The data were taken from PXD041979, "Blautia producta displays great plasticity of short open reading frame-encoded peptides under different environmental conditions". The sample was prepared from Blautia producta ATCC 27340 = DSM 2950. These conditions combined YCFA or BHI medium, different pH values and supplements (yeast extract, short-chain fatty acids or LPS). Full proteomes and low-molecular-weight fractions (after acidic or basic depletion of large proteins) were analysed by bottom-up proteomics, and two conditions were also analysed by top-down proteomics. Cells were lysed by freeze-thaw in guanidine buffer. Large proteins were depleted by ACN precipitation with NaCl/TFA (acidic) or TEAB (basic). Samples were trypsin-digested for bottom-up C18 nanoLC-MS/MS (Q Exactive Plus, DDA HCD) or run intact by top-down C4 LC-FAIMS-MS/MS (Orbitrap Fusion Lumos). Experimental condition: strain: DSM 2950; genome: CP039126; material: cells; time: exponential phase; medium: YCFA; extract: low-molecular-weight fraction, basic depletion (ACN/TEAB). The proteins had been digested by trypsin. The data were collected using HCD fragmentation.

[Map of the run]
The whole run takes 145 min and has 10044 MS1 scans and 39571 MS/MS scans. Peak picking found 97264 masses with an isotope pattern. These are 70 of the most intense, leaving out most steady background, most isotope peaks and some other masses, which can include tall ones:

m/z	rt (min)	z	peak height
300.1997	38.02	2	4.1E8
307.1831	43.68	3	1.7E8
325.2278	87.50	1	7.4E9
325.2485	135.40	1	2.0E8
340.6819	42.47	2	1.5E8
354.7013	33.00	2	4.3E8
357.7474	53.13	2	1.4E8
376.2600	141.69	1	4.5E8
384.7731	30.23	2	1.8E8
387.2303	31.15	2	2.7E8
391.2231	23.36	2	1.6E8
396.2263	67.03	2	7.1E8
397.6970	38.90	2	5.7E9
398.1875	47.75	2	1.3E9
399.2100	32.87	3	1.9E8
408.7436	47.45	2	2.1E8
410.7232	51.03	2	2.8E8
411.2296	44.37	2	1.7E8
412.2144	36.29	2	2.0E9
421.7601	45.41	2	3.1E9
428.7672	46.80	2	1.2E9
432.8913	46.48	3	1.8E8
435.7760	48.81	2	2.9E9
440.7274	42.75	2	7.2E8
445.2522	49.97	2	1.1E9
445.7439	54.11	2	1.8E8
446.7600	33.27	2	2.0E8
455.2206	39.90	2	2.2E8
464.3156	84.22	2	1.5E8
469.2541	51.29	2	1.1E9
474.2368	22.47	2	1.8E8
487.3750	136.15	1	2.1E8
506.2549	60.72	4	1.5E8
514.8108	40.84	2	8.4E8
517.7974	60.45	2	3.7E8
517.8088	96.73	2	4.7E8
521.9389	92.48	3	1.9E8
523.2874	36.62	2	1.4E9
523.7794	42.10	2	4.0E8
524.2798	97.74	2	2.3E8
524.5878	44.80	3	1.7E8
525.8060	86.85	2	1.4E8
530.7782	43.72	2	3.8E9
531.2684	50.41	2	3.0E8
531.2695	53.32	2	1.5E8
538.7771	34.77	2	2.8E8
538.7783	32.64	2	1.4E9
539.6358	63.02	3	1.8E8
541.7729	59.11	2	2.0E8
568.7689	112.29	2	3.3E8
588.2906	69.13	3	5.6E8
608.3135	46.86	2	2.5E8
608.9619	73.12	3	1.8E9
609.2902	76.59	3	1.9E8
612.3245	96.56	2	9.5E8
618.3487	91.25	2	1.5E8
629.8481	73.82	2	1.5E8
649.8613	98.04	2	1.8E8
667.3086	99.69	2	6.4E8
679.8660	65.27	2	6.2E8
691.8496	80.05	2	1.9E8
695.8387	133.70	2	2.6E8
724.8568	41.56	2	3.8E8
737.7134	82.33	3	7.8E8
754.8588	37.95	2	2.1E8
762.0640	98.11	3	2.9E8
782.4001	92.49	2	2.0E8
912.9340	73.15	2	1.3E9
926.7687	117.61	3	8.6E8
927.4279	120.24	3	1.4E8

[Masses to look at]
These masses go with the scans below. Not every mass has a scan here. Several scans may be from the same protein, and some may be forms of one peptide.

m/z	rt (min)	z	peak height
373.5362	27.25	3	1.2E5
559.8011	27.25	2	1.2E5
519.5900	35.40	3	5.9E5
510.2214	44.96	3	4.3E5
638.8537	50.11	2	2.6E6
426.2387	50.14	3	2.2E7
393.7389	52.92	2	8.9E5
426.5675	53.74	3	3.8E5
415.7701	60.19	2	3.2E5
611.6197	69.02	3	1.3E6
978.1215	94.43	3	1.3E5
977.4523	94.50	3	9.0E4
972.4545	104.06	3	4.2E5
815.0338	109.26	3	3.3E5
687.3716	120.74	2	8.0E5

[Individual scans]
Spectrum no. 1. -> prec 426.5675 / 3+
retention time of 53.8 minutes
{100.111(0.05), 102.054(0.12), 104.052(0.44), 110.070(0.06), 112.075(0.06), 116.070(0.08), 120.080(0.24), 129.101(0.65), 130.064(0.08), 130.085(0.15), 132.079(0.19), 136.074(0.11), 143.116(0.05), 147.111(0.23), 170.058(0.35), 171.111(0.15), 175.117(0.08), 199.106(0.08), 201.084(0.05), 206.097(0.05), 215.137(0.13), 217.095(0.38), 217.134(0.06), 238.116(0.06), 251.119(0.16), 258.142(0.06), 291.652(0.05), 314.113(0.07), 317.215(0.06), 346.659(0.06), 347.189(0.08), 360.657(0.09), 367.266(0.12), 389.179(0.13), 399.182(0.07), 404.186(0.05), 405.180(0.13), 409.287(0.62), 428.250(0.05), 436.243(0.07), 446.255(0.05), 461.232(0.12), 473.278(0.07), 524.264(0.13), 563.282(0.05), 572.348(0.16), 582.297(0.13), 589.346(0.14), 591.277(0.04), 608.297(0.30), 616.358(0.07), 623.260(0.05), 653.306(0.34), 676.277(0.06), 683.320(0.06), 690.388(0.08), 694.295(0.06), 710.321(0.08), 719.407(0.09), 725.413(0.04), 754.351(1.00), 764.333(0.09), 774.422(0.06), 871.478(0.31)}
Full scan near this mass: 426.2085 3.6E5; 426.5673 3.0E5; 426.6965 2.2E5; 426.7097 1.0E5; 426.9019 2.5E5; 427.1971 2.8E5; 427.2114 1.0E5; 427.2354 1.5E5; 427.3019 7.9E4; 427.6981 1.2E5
Matches:
- MFKPSAGLQ(+0.98)GIK	0.85
- something else	0.15
Protein: Fumarate hydratase (GXM18_18340, A0ABX6JD79)
Identified fragments: y1 147.11 | y3 317.22 | y4 446.26 | y6 616.36 | y8 774.42 | y9 871.48 | y9 2+ 436.24 | y1-H2O 129.10 | y1-NH3 130.09 | a2 251.12 | Imm-M 104.05 | Imm-F 120.08

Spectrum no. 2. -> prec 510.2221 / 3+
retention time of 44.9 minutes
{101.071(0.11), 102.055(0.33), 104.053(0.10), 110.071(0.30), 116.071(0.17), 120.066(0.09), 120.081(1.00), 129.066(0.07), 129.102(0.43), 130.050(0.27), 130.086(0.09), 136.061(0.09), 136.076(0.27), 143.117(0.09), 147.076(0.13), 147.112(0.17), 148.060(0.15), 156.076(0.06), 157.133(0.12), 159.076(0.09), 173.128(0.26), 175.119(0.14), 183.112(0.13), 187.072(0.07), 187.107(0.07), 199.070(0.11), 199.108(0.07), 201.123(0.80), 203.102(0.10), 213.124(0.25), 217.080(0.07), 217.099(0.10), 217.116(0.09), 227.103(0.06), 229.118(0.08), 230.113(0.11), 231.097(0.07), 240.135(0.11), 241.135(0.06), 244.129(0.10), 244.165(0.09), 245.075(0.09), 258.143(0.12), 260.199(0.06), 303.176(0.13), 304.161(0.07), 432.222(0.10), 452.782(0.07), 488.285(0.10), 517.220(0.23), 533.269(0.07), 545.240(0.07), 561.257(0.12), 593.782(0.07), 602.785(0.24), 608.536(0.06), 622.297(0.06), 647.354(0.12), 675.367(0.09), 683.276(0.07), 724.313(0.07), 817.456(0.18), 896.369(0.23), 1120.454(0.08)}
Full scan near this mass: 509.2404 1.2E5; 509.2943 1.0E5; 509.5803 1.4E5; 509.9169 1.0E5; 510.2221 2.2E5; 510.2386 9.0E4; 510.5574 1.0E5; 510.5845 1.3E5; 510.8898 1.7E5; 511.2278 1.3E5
Matches:
- FNFSHGDYEEQR	0.95
Protein: Pyruvate kinase (pyk, A0ABX6JDJ6)
Identified fragments: y1 175.12 | y2 303.18 | y3 432.22 | y4 561.26 | y5 724.31 | y7 896.37 | y8 2+ 517.22 | y9 1120.45 | Imm-Q 101.07 | Imm-E 102.06 | Imm-H 110.07 | Imm-F 120.08 | Imm-Y 136.08

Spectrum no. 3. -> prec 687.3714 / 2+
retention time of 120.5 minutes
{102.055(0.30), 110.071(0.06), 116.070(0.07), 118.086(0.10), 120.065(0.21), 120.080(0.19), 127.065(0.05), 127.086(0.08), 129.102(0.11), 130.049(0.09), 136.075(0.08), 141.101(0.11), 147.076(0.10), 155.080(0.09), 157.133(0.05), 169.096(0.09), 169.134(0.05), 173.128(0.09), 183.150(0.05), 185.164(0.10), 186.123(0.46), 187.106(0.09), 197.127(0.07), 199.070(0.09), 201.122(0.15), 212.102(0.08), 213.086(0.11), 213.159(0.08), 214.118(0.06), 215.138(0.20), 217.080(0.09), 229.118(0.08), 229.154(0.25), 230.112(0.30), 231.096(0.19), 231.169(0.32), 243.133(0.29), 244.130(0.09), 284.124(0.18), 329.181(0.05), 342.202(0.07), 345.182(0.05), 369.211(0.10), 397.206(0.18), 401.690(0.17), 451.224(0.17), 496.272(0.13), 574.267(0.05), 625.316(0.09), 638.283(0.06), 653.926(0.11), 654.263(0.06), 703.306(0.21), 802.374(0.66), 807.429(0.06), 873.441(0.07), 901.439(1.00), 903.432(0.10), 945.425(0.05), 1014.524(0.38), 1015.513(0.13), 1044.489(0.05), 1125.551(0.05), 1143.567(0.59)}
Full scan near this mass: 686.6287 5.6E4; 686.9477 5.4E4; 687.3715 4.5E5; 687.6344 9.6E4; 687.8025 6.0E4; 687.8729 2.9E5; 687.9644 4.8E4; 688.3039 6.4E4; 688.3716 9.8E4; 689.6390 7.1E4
Matches:
- KGDAAMEVVLELV	0.99
Protein: Large ribosomal subunit protein bL17 (rplQ, A0ABX6JBS9)
Identified fragments: y1 118.09 | y2 231.17 | b2 186.12 | b6 574.27 | b7 703.31 | b8 802.37 | b8 2+ 401.69 | b9 901.44 | b9 2+ 451.22 | b10 1014.52 | b11 1143.57 | y2-H2O 213.16 | y3-H2O 342.20 | b2-NH3 169.10 | b3-NH3 284.12 | b11-H2O 1125.55 | a9 873.44 | int(EV-CO) 201.12 | int(LE-CO) 215.14 | int(EV) 229.12 | int(LE) 243.13 | Imm-E 102.06

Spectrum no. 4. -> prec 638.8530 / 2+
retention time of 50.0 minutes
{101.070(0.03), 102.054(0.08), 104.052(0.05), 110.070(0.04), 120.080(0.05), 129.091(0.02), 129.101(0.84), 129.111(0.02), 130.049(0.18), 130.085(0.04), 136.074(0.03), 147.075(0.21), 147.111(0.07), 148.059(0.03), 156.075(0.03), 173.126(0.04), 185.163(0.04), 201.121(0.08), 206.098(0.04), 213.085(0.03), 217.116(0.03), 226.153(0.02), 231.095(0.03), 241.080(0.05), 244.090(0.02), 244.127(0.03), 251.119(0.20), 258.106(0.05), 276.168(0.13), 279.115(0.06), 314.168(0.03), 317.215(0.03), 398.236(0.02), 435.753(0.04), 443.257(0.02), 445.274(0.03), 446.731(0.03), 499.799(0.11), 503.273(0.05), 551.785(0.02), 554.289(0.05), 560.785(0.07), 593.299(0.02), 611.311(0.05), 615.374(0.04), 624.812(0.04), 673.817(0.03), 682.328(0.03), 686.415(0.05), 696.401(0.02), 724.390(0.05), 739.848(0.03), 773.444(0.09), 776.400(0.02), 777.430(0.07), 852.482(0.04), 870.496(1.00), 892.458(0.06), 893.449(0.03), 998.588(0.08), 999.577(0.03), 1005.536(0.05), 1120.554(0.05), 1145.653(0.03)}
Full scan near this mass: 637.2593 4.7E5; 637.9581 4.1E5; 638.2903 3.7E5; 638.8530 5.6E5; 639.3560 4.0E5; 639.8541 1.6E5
Relative to scan 1, this peptide measures about 0.99 Da lighter. The peaks in common include scan 1's y1 and y3. Moved by the same mass, divided by the ion's charge: scan 1's y4 to 445.27, y6 to 615.37, y8 to 773.44, y9 to 870.50, y9 2+ to 435.75.
Matches:
- MFKPSAGLQGIK	0.90
Protein: Fumarate hydratase (GXM18_18340, A0ABX6JD79)
Identified fragments: y1 147.11 | y3 317.22 | y4 445.27 | y6 615.37 | y7 686.42 | y8 773.44 | y9 870.50 | y9 2+ 435.75 | y10 998.59 | y10 2+ 499.80 | y11 1145.65 | b2 279.12 | y1-H2O 129.10 | y1-NH3 130.09 | y9-H2O 852.48 | a2 251.12 | int(KP) 226.15 | int(FK) 276.17 | int(PSAGLQ) 554.29 | Imm-Q 101.07 | Imm-M 104.05 | Imm-F 120.08

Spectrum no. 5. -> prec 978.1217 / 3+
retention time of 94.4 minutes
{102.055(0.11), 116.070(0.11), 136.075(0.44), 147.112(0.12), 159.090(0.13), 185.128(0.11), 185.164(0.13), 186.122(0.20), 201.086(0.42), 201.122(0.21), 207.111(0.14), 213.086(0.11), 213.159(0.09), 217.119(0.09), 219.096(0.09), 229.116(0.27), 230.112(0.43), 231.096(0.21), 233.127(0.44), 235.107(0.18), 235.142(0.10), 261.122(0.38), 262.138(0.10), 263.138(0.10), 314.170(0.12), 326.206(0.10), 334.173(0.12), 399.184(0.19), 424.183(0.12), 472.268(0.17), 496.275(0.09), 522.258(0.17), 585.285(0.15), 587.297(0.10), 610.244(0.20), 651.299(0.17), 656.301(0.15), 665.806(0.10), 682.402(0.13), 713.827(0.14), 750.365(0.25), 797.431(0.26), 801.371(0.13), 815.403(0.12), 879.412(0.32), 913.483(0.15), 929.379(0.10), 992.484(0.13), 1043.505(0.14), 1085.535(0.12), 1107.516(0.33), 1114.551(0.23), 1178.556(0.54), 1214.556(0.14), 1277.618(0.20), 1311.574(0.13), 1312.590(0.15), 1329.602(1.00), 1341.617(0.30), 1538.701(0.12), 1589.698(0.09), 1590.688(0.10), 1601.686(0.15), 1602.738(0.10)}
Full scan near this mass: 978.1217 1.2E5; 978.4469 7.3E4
Matches:
- ALMRPIDSSNEDPYYADLEVEM(+15.99)LDK at M+2	0.99
Protein: Fumarate hydratase (GXM18_18340, A0ABX6JD79)
Identified fragments: y1 147.11 | y2 262.14 | y4 522.26 | y5 651.30 | y6 750.37 | y7 879.41 | y8 992.48 | y9 1107.52 | y10 1178.56 | y11 1341.62 | y13 2+ 801.37 | b2 185.13 | b4 472.27 | b6 682.40 | b7 797.43 | b10 1085.54 | b12 1329.60 | b13 2+ 713.83 | y5-CH4SO 587.30 | y10-CH4SO 1114.55 | y11-CH4SO 1277.62 | b12-NH3 1312.59 | b12-H2O 2+ 656.30 | int(ID-CO) 201.12 | int(YA-CO) 207.11 | int(DP) 213.09 | int(ID) 229.12 | int(PY-CO) 233.13 | int(YA) 235.11 | int(PY) 261.12 | int(PYY) 424.18 | int(PYYAD) 610.24 | Imm-E 102.06 | Imm-Y 136.08

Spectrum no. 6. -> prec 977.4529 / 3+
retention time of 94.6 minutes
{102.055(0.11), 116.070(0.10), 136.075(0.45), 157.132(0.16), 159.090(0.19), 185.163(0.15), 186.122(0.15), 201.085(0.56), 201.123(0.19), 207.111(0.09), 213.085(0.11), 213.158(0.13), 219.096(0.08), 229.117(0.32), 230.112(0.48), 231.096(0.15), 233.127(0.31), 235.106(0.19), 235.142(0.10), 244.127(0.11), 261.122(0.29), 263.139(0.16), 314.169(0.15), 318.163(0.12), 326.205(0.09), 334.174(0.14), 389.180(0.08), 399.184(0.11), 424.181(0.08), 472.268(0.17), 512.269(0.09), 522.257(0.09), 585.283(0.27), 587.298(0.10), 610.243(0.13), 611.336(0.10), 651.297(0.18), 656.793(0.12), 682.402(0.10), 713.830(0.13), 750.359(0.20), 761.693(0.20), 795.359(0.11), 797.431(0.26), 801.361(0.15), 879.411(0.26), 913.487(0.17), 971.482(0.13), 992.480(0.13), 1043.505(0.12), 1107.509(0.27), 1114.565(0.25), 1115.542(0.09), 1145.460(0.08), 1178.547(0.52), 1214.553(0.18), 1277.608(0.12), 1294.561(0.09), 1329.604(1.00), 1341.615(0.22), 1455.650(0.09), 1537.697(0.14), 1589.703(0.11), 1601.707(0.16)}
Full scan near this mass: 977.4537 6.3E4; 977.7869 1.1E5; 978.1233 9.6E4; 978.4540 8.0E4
Matches:
- ALMRPIDSSNEDPYYADLEVEM(+15.99)LDK	0.99
Protein: Fumarate hydratase (GXM18_18340, A0ABX6JD79)
Identified fragments: y4 522.26 | y5 651.30 | y6 750.36 | y7 879.41 | y8 992.48 | y9 1107.51 | y10 1178.55 | y11 1341.62 | y13 1601.71 | y13 2+ 801.36 | b4 472.27 | b6 682.40 | b7 797.43 | b9 971.48 | b11 1214.55 | b12 1329.60 | b13 2+ 713.83 | b14 1589.70 | b14 2+ 795.36 | y2-H2O 244.13 | y5-CH4SO 587.30 | y11-CH4SO 1277.61 | b12-NH3 2+ 656.79 | a2 157.13 | int(ID-CO) 201.12 | int(YA-CO) 207.11 | int(DP) 213.09 | int(ID) 229.12 | int(PY-CO) 233.13 | int(YA) 235.11 | int(PY) 261.12 | int(PYY) 424.18 | int(PYYAD) 610.24 | Imm-E 102.06 | Imm-Y 136.08

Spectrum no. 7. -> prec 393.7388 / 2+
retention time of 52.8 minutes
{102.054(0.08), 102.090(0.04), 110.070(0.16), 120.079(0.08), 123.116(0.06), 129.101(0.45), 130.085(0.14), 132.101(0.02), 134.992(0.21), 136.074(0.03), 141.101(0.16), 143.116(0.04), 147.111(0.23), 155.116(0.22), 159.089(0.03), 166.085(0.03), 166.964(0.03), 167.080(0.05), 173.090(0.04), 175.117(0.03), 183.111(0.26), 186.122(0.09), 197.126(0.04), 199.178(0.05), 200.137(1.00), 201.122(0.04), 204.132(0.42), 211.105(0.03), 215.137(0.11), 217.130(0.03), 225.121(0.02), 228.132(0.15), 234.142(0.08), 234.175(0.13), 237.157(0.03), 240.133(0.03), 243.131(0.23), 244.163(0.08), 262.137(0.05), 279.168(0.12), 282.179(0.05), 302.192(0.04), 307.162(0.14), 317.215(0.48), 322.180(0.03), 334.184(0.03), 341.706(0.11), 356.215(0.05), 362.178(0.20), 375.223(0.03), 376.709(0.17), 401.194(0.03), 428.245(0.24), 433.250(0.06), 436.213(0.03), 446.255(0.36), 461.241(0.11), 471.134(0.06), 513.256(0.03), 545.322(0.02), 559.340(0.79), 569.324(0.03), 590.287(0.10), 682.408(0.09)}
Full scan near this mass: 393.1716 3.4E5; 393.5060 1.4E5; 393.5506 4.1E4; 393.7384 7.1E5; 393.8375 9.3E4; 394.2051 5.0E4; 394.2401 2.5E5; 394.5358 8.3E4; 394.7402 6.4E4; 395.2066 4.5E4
Matches:
- NIIELGK	0.90
Protein: PqqD family protein (GXM18_09715, A0ABX6J6L6)
Identified fragments: y1 147.11 | y2 204.13 | y3 317.22 | y4 446.26 | y5 559.34 | b2 228.13 | y1-H2O 129.10 | y1-NH3 130.09 | y2-H2O 186.12 | y4-H2O 428.25 | b2-NH3 211.11 | a2 200.14 | int(IE-CO) 215.14 | int(IE-H2O) 225.12 | int(IE) 243.13 | int(IIE) 356.22 | Imm-E 102.05

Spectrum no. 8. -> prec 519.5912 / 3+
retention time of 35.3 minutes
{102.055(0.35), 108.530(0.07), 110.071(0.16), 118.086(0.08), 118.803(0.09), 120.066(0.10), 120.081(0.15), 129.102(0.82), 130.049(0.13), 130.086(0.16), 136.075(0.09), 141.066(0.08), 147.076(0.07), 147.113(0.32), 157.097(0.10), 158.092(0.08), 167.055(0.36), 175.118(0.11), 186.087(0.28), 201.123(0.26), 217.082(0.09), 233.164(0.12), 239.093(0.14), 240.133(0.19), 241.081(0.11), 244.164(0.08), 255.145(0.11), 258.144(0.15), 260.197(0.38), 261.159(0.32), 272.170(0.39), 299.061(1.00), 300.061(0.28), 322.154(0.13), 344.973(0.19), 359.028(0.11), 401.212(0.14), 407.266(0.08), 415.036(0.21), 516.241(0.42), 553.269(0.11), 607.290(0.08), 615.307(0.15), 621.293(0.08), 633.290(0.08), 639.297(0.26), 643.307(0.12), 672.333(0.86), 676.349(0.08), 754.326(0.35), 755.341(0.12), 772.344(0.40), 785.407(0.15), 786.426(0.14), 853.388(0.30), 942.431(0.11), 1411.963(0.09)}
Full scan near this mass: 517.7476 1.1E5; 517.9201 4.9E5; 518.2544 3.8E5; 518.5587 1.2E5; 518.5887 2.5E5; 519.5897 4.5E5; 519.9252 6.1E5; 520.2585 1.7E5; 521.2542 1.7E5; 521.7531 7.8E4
Matches: no peptide assigned

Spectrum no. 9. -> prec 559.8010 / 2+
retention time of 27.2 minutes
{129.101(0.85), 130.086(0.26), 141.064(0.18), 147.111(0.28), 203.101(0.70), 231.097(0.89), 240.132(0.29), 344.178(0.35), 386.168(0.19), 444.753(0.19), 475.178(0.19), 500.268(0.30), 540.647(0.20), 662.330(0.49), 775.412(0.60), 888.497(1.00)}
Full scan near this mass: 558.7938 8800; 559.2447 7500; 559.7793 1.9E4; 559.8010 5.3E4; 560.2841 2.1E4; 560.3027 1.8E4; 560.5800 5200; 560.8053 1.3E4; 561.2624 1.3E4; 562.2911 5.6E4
Matches:
- TELLKEEEK	0.90
Protein: Uncharacterized protein (GXM18_08115, A0ABX6J1P5)
Identified fragments: y1 147.11 | y5 662.33 | y6 775.41 | y7 888.50 | y7 2+ 444.75 | b2 231.10 | b3 344.18 | y1-H2O 129.10 | y1-NH3 130.09 | y8-H2O 2+ 500.27 | a2 203.10

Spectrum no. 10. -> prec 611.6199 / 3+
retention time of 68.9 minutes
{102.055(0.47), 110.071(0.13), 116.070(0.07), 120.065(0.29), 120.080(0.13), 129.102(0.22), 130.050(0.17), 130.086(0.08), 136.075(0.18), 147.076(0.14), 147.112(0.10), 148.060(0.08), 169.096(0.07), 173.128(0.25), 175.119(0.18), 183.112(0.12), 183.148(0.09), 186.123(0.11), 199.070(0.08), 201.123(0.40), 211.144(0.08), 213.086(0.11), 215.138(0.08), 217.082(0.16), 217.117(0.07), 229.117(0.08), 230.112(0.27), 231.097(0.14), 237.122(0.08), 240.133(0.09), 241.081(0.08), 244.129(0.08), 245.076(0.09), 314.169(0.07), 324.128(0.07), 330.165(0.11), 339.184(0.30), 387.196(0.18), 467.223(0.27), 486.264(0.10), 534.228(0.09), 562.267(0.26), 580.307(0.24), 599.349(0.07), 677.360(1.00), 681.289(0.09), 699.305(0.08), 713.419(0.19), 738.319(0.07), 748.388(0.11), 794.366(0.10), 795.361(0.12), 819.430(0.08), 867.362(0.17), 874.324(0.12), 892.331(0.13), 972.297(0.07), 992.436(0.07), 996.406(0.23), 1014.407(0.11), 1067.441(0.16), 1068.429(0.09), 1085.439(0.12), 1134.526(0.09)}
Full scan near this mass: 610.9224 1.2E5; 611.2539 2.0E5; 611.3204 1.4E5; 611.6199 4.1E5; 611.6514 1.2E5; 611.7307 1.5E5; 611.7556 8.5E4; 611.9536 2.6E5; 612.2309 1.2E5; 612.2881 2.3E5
Matches:
- EVDAHFGEEAAPLYER	0.99
Protein: PqqD family protein (GXM18_09715, A0ABX6J6L6)
Identified fragments: y1 175.12 | y3 467.22 | y4 580.31 | y5 677.36 | y5 2+ 339.18 | y6 748.39 | y7 819.43 | y10 1134.53 | b2 229.12 | b6 699.31 | b9 1014.41 | b10 1085.44 | y14-NH3 2+ 794.37 | b5-H2O 534.23 | b6-H2O 681.29 | b7-H2O 738.32 | b8-H2O 867.36 | b9-H2O 996.41 | b10-H2O 1067.44 | a1 102.06 | a2 201.12 | int(AP) 169.10 | int(PL-CO) 183.15 | int(PL) 211.14 | int(AAP) 240.13 | int(DAH) 324.13 | Imm-H 110.07 | Imm-F 120.08 | Imm-Y 136.08

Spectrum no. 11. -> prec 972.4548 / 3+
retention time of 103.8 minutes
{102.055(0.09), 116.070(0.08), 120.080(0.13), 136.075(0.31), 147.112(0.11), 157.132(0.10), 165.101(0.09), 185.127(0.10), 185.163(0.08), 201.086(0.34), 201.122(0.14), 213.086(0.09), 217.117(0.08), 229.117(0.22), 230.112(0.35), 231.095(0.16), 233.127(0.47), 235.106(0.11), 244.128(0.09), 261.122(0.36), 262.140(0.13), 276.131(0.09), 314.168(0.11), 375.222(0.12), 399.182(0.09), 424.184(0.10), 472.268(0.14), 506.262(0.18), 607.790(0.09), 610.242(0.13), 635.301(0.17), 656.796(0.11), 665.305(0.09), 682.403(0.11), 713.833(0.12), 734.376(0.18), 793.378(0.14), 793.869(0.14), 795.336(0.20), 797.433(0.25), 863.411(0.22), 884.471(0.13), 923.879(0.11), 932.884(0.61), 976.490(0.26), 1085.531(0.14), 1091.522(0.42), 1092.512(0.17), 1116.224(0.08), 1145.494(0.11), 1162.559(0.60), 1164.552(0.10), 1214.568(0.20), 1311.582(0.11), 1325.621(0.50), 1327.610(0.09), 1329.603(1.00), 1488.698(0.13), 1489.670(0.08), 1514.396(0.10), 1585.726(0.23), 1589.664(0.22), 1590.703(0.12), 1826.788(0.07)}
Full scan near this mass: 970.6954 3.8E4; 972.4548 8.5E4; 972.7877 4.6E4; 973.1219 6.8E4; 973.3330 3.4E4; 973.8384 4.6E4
Matches:
- ALMRPIDSSNEDPYYADLEVEMLDK at M+1	0.99
Protein: Fumarate hydratase (GXM18_18340, A0ABX6JD79)
Identified fragments: y1 147.11 | y2 262.14 | y3 375.22 | y4 506.26 | y5 635.30 | y6 734.38 | y7 863.41 | y8 976.49 | y9 1091.52 | y10 1162.56 | y11 1325.62 | y12 1488.70 | y13 1585.73 | y13 2+ 793.38 | b2 185.13 | b4 472.27 | b6 682.40 | b7 797.43 | b8 884.47 | b10 1085.53 | b11 1214.57 | b11 2+ 607.79 | b12 1329.60 | b12 2+ 665.31 | b13 2+ 713.83 | y2-H2O 244.13 | b12-H2O 1311.58 | b12-NH3 2+ 656.80 | a2 157.13 | int(ID-CO) 201.12 | int(DP) 213.09 | int(ID) 229.12 | int(PY-CO) 233.13 | int(YA) 235.11 | int(PY) 261.12 | int(PYY) 424.18 | Imm-E 102.06 | Imm-Y 136.08

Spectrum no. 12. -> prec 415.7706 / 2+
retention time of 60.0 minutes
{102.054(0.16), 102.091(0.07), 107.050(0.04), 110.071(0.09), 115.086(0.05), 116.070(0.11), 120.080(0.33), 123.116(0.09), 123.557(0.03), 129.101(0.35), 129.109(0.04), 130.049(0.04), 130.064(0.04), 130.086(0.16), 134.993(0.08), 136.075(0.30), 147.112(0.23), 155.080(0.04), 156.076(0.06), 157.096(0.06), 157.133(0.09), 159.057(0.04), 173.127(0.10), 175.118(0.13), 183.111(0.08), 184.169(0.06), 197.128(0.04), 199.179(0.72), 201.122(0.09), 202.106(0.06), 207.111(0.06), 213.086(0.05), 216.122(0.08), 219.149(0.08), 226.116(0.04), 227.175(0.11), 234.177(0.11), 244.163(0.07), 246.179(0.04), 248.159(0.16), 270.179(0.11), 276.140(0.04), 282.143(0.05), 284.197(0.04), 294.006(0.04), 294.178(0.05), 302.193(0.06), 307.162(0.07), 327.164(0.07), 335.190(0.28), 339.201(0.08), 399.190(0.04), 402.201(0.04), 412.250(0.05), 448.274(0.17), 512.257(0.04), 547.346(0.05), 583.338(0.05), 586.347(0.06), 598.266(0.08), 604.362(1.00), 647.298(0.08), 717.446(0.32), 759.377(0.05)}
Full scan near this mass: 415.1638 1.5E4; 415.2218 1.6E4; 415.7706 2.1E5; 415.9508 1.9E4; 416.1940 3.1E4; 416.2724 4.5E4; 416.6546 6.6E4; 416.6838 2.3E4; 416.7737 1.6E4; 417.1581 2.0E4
Matches:
- LLGVLSTK	0.99
Protein: Global transcriptional regulator CodY (codY, A0ABX6JGB8)
Identified fragments: y1 147.11 | y2 248.16 | y3 335.19 | y4 448.27 | y5 547.35 | y6 604.36 | y7 717.45 | b2 227.18 | b3 284.20 | y1-H2O 129.10 | y1-NH3 130.09 | y6-H2O 586.35 | a2 199.18 | int(GV) 157.10 | int(LS-CO) 173.13 | int(LS-H2O) 183.11 | int(LS) 201.12 | int(LGV) 270.18

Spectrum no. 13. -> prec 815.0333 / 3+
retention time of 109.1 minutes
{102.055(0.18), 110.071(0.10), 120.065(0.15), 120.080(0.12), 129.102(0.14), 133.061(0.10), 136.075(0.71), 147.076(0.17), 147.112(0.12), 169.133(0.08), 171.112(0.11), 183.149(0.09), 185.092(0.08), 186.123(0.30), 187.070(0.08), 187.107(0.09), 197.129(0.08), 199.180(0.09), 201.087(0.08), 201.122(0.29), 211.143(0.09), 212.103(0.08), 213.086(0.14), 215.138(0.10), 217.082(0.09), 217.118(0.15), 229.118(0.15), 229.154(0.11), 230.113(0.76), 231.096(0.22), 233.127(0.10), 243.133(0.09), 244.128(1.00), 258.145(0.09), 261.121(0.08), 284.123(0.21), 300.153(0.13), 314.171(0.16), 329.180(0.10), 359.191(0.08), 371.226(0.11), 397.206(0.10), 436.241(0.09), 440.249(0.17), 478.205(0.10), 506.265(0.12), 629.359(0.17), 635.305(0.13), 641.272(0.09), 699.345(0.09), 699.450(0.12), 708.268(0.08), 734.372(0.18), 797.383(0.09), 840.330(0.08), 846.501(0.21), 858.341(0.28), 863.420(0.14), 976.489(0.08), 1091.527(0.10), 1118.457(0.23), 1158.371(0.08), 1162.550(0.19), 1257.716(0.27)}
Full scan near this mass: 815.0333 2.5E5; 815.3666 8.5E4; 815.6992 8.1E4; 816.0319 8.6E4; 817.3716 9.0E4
Matches:
- PIDSSNEDPYYADLEVEMLDK	0.99
Protein: Fumarate hydratase (GXM18_18340, A0ABX6JD79)
Identified fragments: y1 147.11 | y4 506.27 | y5 635.31 | y6 734.37 | y7 863.42 | y8 976.49 | y9 1091.53 | y10 1162.55 | b2 211.14 | b8 858.34 | b10 1118.46 | y1-H2O 129.10 | y2-H2O 244.13 | b8-H2O 840.33 | a2 183.15 | int(ADL) 300.15 | Imm-E 102.06 | Imm-Y 136.08

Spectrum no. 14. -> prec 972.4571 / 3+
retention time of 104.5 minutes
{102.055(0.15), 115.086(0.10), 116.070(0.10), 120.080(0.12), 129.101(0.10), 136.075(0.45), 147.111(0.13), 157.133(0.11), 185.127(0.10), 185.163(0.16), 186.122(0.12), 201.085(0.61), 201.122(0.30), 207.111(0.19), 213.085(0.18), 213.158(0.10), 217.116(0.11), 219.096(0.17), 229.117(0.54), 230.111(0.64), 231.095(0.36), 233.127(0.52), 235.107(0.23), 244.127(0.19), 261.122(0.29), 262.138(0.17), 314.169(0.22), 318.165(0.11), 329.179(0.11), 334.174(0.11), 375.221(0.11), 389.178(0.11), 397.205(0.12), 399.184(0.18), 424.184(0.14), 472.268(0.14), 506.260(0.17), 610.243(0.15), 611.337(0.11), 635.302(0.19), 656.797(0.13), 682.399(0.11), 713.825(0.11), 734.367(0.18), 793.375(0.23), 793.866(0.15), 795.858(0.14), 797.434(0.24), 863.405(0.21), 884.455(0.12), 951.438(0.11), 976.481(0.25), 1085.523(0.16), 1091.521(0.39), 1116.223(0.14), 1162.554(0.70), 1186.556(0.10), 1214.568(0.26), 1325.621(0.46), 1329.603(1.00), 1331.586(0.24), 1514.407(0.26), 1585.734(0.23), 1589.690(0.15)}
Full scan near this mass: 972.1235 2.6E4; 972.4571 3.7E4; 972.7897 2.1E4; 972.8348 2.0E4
Matches:
- ALMRPIDSSNEDPYYADLEVEMLDK at M+1	0.99
Protein: Fumarate hydratase (GXM18_18340, A0ABX6JD79)
Identified fragments: y1 147.11 | y2 262.14 | y3 375.22 | y4 506.26 | y5 635.30 | y6 734.37 | y7 863.41 | y8 976.48 | y9 1091.52 | y10 1162.55 | y11 1325.62 | y13 1585.73 | y13 2+ 793.38 | b2 185.13 | b4 472.27 | b6 682.40 | b7 797.43 | b8 884.46 | b10 1085.52 | b11 1214.57 | b12 1329.60 | b13 2+ 713.83 | b14 1589.69 | y1-H2O 129.10 | y2-H2O 244.13 | b12-NH3 2+ 656.80 | a2 157.13 | int(ID-CO) 201.12 | int(YA-CO) 207.11 | int(DP) 213.09 | int(ID) 229.12 | int(PY-CO) 233.13 | int(YA) 235.11 | int(PY) 261.12 | int(PYY) 424.18 | int(PYYAD) 610.24 | Imm-E 102.06 | Imm-Y 136.08

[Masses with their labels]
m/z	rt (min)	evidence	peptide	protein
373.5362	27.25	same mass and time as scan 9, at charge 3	TELLKEEEK	Uncharacterized protein (A0ABX6J1P5)
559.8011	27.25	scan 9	TELLKEEEK	Uncharacterized protein (A0ABX6J1P5)
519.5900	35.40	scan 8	unlabelled	-
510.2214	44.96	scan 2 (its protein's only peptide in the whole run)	FNFSHGDYEEQR	pyk (rests on one peptide)
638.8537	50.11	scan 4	MFKPSAGLQGIK	Fumarate hydratase (A0ABX6JD79)
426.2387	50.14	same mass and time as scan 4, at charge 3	MFKPSAGLQGIK	Fumarate hydratase (A0ABX6JD79)
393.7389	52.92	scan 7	NIIELGK	PqqD family protein (A0ABX6J6L6)
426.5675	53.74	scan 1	MFKPSAGLQ(+0.98)GIK	Fumarate hydratase (A0ABX6JD79)
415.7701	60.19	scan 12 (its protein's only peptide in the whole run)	LLGVLSTK	codY (rests on one peptide)
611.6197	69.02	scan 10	EVDAHFGEEAAPLYER	PqqD family protein (A0ABX6J6L6)
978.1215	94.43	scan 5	ALMRPIDSSNEDPYYADLEVEM(+15.99)LDK at M+2	Fumarate hydratase (A0ABX6JD79)
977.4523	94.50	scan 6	ALMRPIDSSNEDPYYADLEVEM(+15.99)LDK	Fumarate hydratase (A0ABX6JD79)
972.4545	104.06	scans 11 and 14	ALMRPIDSSNEDPYYADLEVEMLDK at M+1	Fumarate hydratase (A0ABX6JD79)
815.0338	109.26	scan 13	PIDSSNEDPYYADLEVEMLDK	Fumarate hydratase (A0ABX6JD79)
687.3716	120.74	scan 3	KGDAAMEVVLELV	rplQ

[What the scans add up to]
- Scans 1, 4, 5, 6, 11, 13 and 14: 3 peptides of Fumarate hydratase (GXM18_18340, A0ABX6JD79). These scans cover residues 157-168 and 206-230 of its 280 residues.
- Scans 7 and 10: 2 peptides of PqqD family protein (GXM18_09715, A0ABX6J6L6). These scans cover residues 77-99 of its 119 residues.